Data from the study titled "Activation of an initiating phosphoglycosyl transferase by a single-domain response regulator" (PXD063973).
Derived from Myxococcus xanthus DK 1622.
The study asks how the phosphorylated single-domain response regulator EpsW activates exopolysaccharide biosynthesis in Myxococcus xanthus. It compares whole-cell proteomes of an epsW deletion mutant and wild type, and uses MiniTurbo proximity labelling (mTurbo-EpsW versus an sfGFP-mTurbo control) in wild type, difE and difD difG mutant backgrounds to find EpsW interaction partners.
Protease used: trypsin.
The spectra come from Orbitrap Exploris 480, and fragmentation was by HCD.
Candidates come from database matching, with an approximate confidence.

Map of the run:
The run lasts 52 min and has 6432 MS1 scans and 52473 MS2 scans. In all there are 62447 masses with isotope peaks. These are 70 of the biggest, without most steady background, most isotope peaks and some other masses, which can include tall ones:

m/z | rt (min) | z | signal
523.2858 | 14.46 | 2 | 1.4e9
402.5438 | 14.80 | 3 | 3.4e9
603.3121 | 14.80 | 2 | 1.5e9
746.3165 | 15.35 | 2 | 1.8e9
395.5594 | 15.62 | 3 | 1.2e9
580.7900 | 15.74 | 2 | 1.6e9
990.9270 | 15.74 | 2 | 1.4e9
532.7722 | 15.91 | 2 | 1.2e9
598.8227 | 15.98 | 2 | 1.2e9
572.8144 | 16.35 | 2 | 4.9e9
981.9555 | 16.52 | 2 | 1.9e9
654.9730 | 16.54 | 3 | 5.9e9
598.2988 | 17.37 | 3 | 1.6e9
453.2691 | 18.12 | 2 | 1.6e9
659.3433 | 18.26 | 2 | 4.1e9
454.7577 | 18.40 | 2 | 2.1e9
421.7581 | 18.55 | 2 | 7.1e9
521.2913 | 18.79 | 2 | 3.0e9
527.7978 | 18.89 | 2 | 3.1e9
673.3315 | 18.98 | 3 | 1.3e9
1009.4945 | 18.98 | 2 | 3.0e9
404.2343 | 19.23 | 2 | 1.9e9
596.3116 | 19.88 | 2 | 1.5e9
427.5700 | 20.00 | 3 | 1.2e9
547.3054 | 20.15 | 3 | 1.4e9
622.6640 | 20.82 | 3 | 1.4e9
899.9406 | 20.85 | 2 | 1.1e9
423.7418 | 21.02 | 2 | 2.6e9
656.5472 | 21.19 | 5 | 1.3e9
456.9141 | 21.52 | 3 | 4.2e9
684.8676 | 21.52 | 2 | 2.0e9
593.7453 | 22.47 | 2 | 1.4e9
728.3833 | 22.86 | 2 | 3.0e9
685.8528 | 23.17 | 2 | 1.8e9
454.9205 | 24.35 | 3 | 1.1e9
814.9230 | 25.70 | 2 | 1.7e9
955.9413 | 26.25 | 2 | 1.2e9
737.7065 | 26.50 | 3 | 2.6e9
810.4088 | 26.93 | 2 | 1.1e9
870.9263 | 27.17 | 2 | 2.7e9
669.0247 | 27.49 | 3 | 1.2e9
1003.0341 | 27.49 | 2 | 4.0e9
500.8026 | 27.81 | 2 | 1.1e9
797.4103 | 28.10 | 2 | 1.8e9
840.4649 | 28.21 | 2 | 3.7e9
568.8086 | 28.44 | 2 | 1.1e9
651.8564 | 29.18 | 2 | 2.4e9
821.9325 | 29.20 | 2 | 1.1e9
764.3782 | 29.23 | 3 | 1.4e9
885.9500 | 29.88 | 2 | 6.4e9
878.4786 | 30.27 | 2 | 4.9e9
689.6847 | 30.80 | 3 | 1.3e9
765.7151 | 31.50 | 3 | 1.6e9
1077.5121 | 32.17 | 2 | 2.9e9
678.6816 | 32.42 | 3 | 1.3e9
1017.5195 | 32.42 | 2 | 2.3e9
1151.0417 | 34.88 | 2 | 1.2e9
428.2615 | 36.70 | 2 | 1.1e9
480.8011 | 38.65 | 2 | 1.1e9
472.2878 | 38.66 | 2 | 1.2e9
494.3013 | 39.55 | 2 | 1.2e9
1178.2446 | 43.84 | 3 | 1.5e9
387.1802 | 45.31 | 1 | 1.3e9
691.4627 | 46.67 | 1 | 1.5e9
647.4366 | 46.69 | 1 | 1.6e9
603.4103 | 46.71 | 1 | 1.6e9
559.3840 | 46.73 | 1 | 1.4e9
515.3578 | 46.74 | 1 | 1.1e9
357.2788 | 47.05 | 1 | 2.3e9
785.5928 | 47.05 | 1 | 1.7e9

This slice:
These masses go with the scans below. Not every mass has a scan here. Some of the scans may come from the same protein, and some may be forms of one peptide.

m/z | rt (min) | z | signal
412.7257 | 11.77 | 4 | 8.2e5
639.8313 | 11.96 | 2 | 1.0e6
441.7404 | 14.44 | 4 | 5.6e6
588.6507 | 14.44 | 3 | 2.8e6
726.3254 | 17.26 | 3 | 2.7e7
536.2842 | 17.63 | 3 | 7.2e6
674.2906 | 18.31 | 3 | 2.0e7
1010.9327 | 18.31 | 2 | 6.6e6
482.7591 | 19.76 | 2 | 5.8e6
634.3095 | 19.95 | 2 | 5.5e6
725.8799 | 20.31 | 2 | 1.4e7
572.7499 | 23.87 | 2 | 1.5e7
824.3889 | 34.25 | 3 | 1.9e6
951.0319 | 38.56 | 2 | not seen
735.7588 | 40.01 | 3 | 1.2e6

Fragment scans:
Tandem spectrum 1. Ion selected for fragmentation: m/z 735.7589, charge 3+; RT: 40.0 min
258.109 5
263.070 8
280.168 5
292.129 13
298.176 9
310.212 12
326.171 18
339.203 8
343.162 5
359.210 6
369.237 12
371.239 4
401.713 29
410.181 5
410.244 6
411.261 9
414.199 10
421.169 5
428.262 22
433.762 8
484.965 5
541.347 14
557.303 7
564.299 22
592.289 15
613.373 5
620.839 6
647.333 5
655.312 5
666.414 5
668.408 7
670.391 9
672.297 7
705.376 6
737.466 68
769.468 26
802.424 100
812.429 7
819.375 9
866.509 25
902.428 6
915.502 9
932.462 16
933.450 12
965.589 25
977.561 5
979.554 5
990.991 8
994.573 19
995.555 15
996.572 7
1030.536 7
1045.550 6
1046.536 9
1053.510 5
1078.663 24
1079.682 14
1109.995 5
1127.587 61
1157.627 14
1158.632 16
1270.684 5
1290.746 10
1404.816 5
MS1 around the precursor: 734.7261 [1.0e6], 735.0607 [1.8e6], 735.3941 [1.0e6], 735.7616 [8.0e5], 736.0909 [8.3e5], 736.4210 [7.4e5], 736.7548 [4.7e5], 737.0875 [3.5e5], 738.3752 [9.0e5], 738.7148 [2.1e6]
Top candidate: unknown

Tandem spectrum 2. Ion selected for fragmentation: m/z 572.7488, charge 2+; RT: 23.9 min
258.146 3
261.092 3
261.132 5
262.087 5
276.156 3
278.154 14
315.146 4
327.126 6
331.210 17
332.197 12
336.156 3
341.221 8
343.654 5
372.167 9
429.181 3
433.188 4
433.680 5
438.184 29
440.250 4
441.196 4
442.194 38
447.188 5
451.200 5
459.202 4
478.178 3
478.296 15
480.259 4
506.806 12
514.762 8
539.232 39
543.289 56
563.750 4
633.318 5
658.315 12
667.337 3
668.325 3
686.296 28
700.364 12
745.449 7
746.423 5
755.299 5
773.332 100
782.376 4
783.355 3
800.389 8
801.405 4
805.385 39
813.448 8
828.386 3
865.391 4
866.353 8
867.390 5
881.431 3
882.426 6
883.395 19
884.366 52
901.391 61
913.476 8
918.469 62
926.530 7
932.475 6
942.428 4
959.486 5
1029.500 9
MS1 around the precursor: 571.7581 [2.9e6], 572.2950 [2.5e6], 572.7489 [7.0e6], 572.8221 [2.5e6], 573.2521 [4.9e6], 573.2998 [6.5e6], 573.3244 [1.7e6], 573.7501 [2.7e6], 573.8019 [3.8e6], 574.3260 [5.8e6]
Top candidate: GWQSFTC(cam)MK
How sure: 99%
Could also be: n/a
Peak identities:
278.15: y2
438.18: y3
539.23: y4
686.30: y5
343.65: y5^2
773.33: y6
901.39: y7
451.20: y7^2
372.17: b3
459.20: b4
884.37: y7-NH3
442.19: y7-H2O^2
563.75: p-H2O^2
262.09: int. TC(cam)
315.15: int. WQ
336.16: int. SFT

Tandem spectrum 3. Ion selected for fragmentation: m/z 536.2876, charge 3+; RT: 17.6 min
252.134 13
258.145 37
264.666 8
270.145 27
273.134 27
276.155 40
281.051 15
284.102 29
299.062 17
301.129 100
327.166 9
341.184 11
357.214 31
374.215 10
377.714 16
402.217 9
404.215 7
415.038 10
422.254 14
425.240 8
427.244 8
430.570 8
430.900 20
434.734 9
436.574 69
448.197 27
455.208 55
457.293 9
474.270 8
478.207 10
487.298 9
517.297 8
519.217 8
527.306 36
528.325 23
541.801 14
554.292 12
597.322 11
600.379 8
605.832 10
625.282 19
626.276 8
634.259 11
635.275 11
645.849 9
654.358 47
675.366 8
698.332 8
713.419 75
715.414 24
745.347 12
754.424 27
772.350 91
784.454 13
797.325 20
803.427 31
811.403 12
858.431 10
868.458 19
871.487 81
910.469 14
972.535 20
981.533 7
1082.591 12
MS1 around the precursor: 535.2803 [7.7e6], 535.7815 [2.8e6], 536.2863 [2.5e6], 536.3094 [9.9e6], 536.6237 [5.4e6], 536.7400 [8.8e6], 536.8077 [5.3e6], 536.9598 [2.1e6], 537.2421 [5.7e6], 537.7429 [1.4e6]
Top candidate: ADLPQTINPEAGPKR
How sure: 99%
Could also be: n/a
Peak identities:
457.29: y4
528.33: y5
264.67: y5^2
754.42: y7
377.71: y7^2
868.46: y8
434.73: y8^2
981.53: y9
1082.59: y10
541.80: y10^2
605.83: y11^2
654.36: y12^2
436.57: y12^3
474.27: y13^3
597.32: y11-NH3^2
645.85: y12-NH3^2

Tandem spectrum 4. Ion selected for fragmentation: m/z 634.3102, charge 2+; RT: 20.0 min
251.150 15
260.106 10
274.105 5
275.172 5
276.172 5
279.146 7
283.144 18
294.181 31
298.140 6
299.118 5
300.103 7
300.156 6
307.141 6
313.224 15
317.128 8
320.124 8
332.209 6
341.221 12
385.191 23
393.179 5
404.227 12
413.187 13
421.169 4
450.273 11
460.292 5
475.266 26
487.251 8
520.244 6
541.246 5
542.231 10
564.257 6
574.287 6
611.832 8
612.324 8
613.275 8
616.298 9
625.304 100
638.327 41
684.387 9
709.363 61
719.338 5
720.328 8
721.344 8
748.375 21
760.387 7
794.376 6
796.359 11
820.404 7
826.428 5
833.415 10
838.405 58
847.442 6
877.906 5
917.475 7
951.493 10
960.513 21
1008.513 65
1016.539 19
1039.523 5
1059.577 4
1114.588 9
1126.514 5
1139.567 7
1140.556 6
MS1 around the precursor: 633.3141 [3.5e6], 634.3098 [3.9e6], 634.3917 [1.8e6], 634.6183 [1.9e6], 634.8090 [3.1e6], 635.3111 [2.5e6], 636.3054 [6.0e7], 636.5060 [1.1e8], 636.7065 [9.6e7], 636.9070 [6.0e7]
Top candidate: QMGLEAYATQR
How sure: 99%
Could also be: n/a
Peak identities:
404.23: y3
475.27: y4
638.33: y5
709.36: y6
838.41: y7
951.49: y8
1008.51: y9
1139.57: y10
260.11: b2
317.13: b3
820.40: y7-H2O
299.12: b3-H2O
300.10: b3-NH3
413.19: b4-NH3
541.25: b5-H2O
542.23: b5-NH3
613.28: b6-NH3
625.30: p-H2O^2
300.16: int. GLE

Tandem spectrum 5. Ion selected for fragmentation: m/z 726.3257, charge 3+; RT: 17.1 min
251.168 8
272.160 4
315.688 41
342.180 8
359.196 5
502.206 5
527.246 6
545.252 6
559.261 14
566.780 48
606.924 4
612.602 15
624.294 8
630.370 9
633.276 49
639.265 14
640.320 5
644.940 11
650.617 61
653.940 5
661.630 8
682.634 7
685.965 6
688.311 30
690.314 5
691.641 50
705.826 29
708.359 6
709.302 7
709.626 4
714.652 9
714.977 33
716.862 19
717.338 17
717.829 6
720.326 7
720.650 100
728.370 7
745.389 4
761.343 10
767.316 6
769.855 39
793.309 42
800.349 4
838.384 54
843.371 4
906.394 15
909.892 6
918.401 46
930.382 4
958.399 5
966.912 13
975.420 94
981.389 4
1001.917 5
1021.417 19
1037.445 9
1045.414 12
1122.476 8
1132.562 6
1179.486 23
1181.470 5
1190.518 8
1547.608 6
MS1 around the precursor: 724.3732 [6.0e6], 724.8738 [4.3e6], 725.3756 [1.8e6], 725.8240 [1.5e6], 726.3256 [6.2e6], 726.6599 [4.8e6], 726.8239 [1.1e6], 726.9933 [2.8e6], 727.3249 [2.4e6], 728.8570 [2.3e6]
Top candidate: NLNC(cam)HQYDNC(cam)LDEAVRR
How sure: 99%
Could also be: n/a
Peak identities:
251.17: y4^2
630.37: y5
315.69: y5^2
745.39: y6
1132.56: y9
566.78: y9^2
624.29: y10^2
705.83: y11^2
769.86: y12^2
838.38: y13^2
918.40: y14^2
612.60: y14^3
975.42: y15^2
650.62: y15^3
688.31: y16^3
342.18: b3
502.21: b4
639.27: b5
767.32: b6
930.38: b7
1045.41: b8
1547.61: b12
1001.92: b16^2
728.37: y6-NH3
761.34: y12-NH3^2
909.89: y14-NH3^2
966.91: y15-NH3^2
720.33: p-H2O^3
720.65: p-NH3^3
Another precursor seems to contribute: TGLGTDIC(cam)PSC(cam)NR (2+, m/z 725.82): b3 272.16, y5 633.28, y6 793.31, y7 906.39, y8 1021.42, y10 1179.49

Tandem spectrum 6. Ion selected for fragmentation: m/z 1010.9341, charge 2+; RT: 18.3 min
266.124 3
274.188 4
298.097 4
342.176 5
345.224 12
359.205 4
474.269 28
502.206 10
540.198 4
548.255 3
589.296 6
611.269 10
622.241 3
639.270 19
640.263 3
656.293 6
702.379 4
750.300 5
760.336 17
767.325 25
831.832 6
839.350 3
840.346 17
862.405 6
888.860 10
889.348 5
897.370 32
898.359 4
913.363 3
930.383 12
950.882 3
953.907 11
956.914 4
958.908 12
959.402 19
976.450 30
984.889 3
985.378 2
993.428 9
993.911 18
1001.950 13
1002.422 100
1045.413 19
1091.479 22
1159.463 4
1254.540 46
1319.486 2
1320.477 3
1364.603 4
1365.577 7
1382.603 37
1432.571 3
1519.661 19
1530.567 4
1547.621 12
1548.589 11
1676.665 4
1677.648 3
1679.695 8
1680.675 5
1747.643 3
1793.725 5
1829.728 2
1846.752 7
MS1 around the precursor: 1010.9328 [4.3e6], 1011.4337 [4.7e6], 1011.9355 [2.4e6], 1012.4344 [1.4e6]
Against scan 5, the neutral mass is about 156.10 Da lighter. Shared peaks include that scan's b3, b4, b5, b6, b7, b8 and b12. Moved by the same mass, divided by the ion's charge: that scan's y5 to 474.27 (y4 here), y6 to 589.30 (y5 here), y9 to 976.45 (y8 here), y13^2 to 760.34 (y12^2 here), y14^2 to 840.35 (y13^2 here).
Top candidate: NLNC(cam)HQYDNC(cam)LDEAVR
How sure: 99%
Could also be: n/a
Peak identities:
274.19: y2
345.22: y3
474.27: y4
589.30: y5
702.38: y6
862.41: y7
976.45: y8
1091.48: y9
1254.54: y10
1382.60: y11
1519.66: y12
760.34: y12^2
1679.70: y13
840.35: y13^2
1793.73: y14
897.37: y14^2
953.91: y15^2
342.18: b3
502.21: b4
639.27: b5
767.33: b6
930.38: b7
1045.41: b8
1159.46: b9
1319.49: b10
1432.57: b11
1547.62: b12
1676.67: b13
1846.75: b15
1364.60: y11-H2O
1365.58: y11-NH3
831.83: y13-NH3^2
888.86: y14-NH3^2
622.24: b5-NH3
750.30: b6-NH3
913.36: b7-NH3
1530.57: b12-NH3
1829.73: b15-NH3
611.27: a5
1002.42: p-NH3^2
266.12: int. HQ
298.10: int. C(cam)H
540.20: int. NC(cam)HQ

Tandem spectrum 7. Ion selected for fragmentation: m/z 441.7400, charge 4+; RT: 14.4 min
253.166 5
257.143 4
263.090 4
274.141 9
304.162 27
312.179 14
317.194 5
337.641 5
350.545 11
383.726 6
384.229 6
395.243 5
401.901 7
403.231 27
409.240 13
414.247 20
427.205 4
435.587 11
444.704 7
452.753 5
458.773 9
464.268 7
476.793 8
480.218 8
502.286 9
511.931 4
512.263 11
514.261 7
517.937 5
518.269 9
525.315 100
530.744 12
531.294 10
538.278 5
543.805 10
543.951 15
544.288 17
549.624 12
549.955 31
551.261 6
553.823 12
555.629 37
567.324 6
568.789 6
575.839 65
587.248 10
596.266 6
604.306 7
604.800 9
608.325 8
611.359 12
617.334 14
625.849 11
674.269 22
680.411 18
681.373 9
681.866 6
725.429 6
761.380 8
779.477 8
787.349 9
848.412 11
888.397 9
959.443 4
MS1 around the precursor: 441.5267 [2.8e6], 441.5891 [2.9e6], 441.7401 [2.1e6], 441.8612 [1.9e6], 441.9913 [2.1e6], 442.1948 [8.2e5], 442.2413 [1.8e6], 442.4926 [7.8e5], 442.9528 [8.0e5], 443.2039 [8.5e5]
Top candidate: VLRPELAHSTEQVER
How sure: 99%
Could also be: n/a
Peak identities:
304.16: y2
403.23: y3
531.29: y4
761.38: y6
848.41: y7
517.94: y13^3
555.63: y14^3
779.48: b7
458.77: b8^2
502.29: b9^2
617.33: b11^2
514.26: y4-NH3
257.14: y4-H2O^2
543.81: b10-H2O^2
608.33: b11-H2O^2
518.27: y13^3+i

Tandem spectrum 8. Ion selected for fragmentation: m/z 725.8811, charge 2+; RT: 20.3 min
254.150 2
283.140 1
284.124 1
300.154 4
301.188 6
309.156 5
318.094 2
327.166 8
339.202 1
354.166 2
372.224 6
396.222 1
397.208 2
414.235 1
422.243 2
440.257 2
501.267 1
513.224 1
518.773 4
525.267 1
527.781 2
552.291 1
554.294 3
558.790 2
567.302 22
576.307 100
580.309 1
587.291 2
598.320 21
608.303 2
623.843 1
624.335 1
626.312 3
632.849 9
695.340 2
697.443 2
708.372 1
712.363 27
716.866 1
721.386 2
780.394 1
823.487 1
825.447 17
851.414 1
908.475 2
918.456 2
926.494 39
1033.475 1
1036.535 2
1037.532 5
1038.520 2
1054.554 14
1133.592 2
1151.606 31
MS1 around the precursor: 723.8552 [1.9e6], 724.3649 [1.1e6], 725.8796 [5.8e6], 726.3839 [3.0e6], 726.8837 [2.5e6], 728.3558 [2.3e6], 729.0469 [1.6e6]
Compared with scan 3, the neutral mass is about 156.09 Da lighter. Moved by the same mass: scan 3's y5 to 372.22 (y4 here), y7 to 598.32 (y6 here), y8 to 712.36 (y7 here), y9 to 825.45 (y8 here), y10 to 926.49 (y9 here).
Top candidate: ADLPQTINPEAGPK
How sure: 99%
Could also be: n/a
Peak identities:
301.19: y3
372.22: y4
501.27: y5
598.32: y6
712.36: y7
825.45: y8
926.49: y9
1054.55: y10
527.78: y10^2
1151.61: y11
576.31: y11^2
632.85: y12^2
300.15: b3
397.21: b4
525.27: b5
626.31: b6
580.31: y6-H2O
695.34: y7-NH3
1036.54: y10-H2O
1037.53: y10-NH3
518.77: y10-H2O^2
1133.59: y11-H2O
567.30: y11-H2O^2
623.84: y12-H2O^2
624.34: y12-NH3^2
608.30: b6-H2O
721.39: b7-H2O
309.16: int. PQT-H2O
327.17: int. PQT
339.20: int. LPQ
554.29: int. PQTIN

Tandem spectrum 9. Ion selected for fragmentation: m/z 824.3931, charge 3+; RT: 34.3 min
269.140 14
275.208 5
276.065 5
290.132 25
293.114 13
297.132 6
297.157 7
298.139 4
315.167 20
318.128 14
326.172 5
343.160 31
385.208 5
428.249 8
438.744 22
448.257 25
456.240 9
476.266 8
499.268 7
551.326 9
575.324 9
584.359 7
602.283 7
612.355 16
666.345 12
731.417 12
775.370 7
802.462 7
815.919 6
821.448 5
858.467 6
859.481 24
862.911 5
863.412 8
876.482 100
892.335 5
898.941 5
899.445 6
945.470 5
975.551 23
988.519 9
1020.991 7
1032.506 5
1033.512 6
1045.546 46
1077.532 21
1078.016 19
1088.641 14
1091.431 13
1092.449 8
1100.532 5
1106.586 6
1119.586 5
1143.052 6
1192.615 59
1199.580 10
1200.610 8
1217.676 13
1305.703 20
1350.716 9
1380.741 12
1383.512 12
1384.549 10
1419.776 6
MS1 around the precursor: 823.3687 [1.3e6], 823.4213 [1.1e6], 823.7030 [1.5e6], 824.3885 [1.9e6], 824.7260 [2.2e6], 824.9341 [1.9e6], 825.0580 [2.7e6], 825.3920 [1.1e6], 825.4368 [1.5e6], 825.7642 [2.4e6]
Top candidate: WMLDEC(cam)GAQYEIVPIDFEKK
How sure: 99%
Could also be: n/a
Peak identities:
275.21: y2
551.33: y4
666.35: y5
876.48: y7
438.74: y7^2
975.55: y8
1088.64: y9
1217.68: y10
1380.74: y11
898.94: y15^2
1020.99: y17^2
1077.53: y18^2
1143.05: y19^2
318.13: b2
892.34: b7
1091.43: b9
858.47: y7-H2O
290.13: a2
326.17: int. PID
602.28: int. PIDFE
899.45: y15^2+i

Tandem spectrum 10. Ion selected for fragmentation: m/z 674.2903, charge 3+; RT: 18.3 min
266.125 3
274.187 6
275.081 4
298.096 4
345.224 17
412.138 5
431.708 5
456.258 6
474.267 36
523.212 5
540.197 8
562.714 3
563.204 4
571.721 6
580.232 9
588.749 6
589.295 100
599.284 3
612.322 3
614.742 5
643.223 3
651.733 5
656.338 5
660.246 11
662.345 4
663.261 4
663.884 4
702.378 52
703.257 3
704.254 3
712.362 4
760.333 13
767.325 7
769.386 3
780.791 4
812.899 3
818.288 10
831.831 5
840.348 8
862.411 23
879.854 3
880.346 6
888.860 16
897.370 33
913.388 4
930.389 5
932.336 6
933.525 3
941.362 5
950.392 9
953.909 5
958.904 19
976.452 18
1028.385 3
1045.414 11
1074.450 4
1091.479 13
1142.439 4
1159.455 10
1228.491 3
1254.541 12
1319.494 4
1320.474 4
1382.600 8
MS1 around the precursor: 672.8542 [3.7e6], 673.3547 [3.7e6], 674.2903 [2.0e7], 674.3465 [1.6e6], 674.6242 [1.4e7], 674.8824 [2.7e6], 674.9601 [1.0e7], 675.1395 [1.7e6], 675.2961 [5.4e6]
The same neutral mass as scan 6, at another charge and at about the same time. Recurring here: scan 6's y8, y9, y10, y11, y12^2, y13^2, y14^2 and y15^2.
Top candidate: NLNC(cam)HQYDNC(cam)LDEAVR
How sure: 99%
Could also be: n/a
Peak identities:
274.19: y2
345.22: y3
474.27: y4
589.30: y5
702.38: y6
862.41: y7
431.71: y7^2
976.45: y8
1091.48: y9
1254.54: y10
1382.60: y11
760.33: y12^2
840.35: y13^2
897.37: y14^2
953.91: y15^2
767.33: b6
930.39: b7
1045.41: b8
523.21: b8^2
1159.46: b9
580.23: b9^2
1319.49: b10
660.25: b10^2
456.26: y4-H2O
1074.45: y9-NH3
831.83: y13-NH3^2
888.86: y14-NH3^2
1028.39: b8-NH3
1142.44: b9-NH3
571.72: b9-NH3^2
651.73: b10-NH3^2
266.13: int. HQ
275.08: int. NC(cam)
298.10: int. C(cam)H
412.14: int. NC(cam)H
540.20: int. NC(cam)HQ

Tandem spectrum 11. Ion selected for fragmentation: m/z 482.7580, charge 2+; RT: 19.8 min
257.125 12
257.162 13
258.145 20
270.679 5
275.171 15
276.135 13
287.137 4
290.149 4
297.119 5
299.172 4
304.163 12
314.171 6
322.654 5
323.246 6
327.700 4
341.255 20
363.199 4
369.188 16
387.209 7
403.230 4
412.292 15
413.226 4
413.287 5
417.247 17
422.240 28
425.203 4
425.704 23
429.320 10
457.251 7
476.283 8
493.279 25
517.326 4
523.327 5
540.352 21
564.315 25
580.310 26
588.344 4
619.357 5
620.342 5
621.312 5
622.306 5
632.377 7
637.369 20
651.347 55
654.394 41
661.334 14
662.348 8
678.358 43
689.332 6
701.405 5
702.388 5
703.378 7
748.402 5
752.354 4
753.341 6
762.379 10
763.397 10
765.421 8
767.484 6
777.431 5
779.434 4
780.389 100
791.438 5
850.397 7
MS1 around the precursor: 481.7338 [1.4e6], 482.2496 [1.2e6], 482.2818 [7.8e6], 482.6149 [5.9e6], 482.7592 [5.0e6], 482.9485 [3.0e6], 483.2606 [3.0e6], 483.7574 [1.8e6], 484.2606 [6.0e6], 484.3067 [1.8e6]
Top candidate: ALEAYIER
How sure: 99%
Could also be: n/a
Peak identities:
304.16: y2
417.25: y3
580.31: y4
651.35: y5
780.39: y6
314.17: b3
287.14: y2-NH3
762.38: y6-H2O

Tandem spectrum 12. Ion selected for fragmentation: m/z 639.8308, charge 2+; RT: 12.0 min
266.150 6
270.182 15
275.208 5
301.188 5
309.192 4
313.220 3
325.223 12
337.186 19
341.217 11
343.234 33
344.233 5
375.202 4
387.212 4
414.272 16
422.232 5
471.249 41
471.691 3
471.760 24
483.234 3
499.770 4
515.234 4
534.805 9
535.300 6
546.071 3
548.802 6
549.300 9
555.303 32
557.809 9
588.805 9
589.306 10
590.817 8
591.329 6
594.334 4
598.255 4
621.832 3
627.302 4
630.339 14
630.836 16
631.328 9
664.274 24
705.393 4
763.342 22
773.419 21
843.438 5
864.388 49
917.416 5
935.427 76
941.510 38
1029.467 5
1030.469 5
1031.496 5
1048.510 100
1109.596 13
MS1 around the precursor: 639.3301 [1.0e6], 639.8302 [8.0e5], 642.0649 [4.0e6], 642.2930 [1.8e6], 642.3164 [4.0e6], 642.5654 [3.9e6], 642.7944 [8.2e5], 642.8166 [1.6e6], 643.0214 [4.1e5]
Top candidate: no reliable match

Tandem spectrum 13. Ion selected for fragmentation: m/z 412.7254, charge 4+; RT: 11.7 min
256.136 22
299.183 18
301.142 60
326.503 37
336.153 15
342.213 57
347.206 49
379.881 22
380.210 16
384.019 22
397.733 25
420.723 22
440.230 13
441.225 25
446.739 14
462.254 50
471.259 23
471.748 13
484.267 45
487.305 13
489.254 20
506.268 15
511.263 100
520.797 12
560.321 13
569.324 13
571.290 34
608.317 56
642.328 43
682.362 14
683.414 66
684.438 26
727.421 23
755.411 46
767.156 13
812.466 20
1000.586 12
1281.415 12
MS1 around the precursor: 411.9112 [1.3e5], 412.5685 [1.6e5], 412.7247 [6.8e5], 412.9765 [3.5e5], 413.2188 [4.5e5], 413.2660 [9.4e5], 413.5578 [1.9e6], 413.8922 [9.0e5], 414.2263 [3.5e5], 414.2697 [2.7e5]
Top candidate: AARPDPVEEPVRPSK
How sure: 99%
Could also be: n/a
Peak identities:
487.31: y4
683.41: y6
342.21: y6^2
812.47: y7
471.26: y8^2
520.80: y9^2
569.32: y10^2
379.88: y10^3
299.18: b3
511.26: b5
256.14: b5^2
608.32: b6
397.73: y7-H2O^2
462.25: y8-H2O^2
560.32: y10-H2O^2
440.23: int. ARPD
Another precursor seems to contribute: ARVEDALHATR (3+, m/z 413.56): y3 347.21, y4 484.27, b5 571.29, b7 755.41

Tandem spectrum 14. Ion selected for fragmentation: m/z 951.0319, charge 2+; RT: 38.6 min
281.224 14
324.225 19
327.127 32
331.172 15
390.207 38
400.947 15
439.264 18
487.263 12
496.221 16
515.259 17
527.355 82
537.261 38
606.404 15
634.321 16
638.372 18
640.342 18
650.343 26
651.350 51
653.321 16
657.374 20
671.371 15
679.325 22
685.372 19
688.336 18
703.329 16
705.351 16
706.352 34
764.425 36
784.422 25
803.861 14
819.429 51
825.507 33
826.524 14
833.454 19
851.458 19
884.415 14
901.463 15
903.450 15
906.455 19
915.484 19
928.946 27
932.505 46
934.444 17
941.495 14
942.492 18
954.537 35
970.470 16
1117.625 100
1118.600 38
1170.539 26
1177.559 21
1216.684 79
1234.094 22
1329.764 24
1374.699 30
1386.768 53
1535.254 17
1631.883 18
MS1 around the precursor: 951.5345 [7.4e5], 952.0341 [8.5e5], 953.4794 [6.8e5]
Top candidate: IGVGGMGLVYEGIQPLIGK
How sure: 90%
Could also be: n/a
Peak identities:
527.36: y5
825.51: y8
954.54: y9
1117.63: y10
1216.68: y11
1329.76: y12
1386.77: y13
1631.88: y16
515.26: b6
685.37: b8
784.42: b9
1374.70: b14
638.37: y6-NH3
487.26: a6
657.37: a8
324.23: int. PLI

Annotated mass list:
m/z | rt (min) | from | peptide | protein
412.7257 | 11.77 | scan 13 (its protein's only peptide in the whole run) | AARPDPVEEPVRPSK | rlpA (rests on one peptide)
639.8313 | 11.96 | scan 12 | no label | -
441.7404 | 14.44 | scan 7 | VLRPELAHSTEQVER | pkn9
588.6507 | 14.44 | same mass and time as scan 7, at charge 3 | VLRPELAHSTEQVER | pkn9
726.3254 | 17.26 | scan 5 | NLNC(cam)HQYDNC(cam)LDEAVRR | Uncharacterized protein (Q1D561)
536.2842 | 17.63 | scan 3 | ADLPQTINPEAGPKR | Uncharacterized protein (Q1D561)
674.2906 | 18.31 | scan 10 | NLNC(cam)HQYDNC(cam)LDEAVR | Uncharacterized protein (Q1D561)
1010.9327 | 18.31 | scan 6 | NLNC(cam)HQYDNC(cam)LDEAVR | Uncharacterized protein (Q1D561)
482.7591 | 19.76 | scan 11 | ALEAYIER | Glutathione S-transferase domain protein (Q1DEV6)
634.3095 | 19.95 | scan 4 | QMGLEAYATQR | Uncharacterized protein (Q1D561)
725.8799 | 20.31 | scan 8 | ADLPQTINPEAGPK | Uncharacterized protein (Q1D561)
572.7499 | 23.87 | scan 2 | GWQSFTC(cam)MK | Uncharacterized protein (Q1D561)
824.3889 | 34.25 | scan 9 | WMLDEC(cam)GAQYEIVPIDFEKK | Glutathione S-transferase domain protein (Q1DEV6)
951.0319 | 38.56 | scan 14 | IGVGGMGLVYEGIQPLIGK | pkn9
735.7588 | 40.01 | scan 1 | no label | -

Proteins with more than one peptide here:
- Scans 2, 3, 4, 5, 6, 8 and 10: 6 peptides of Uncharacterized protein (MXAN_4033, Q1D561). These scans cover residues 6-20, 28-53 and 64-74 of its 77 residues.
- Scans 7 and 14: 2 peptides of non-specific serine/threonine protein kinase (pkn9, Q1DEA2). These scans cover residues 74-92 and 98-112 of its 589 residues.
- Scans 9 and 11: 2 peptides of Glutathione S-transferase domain protein (MXAN_0548, Q1DEV6). These scans cover residues 16-35 and 172-179 of its 190 residues.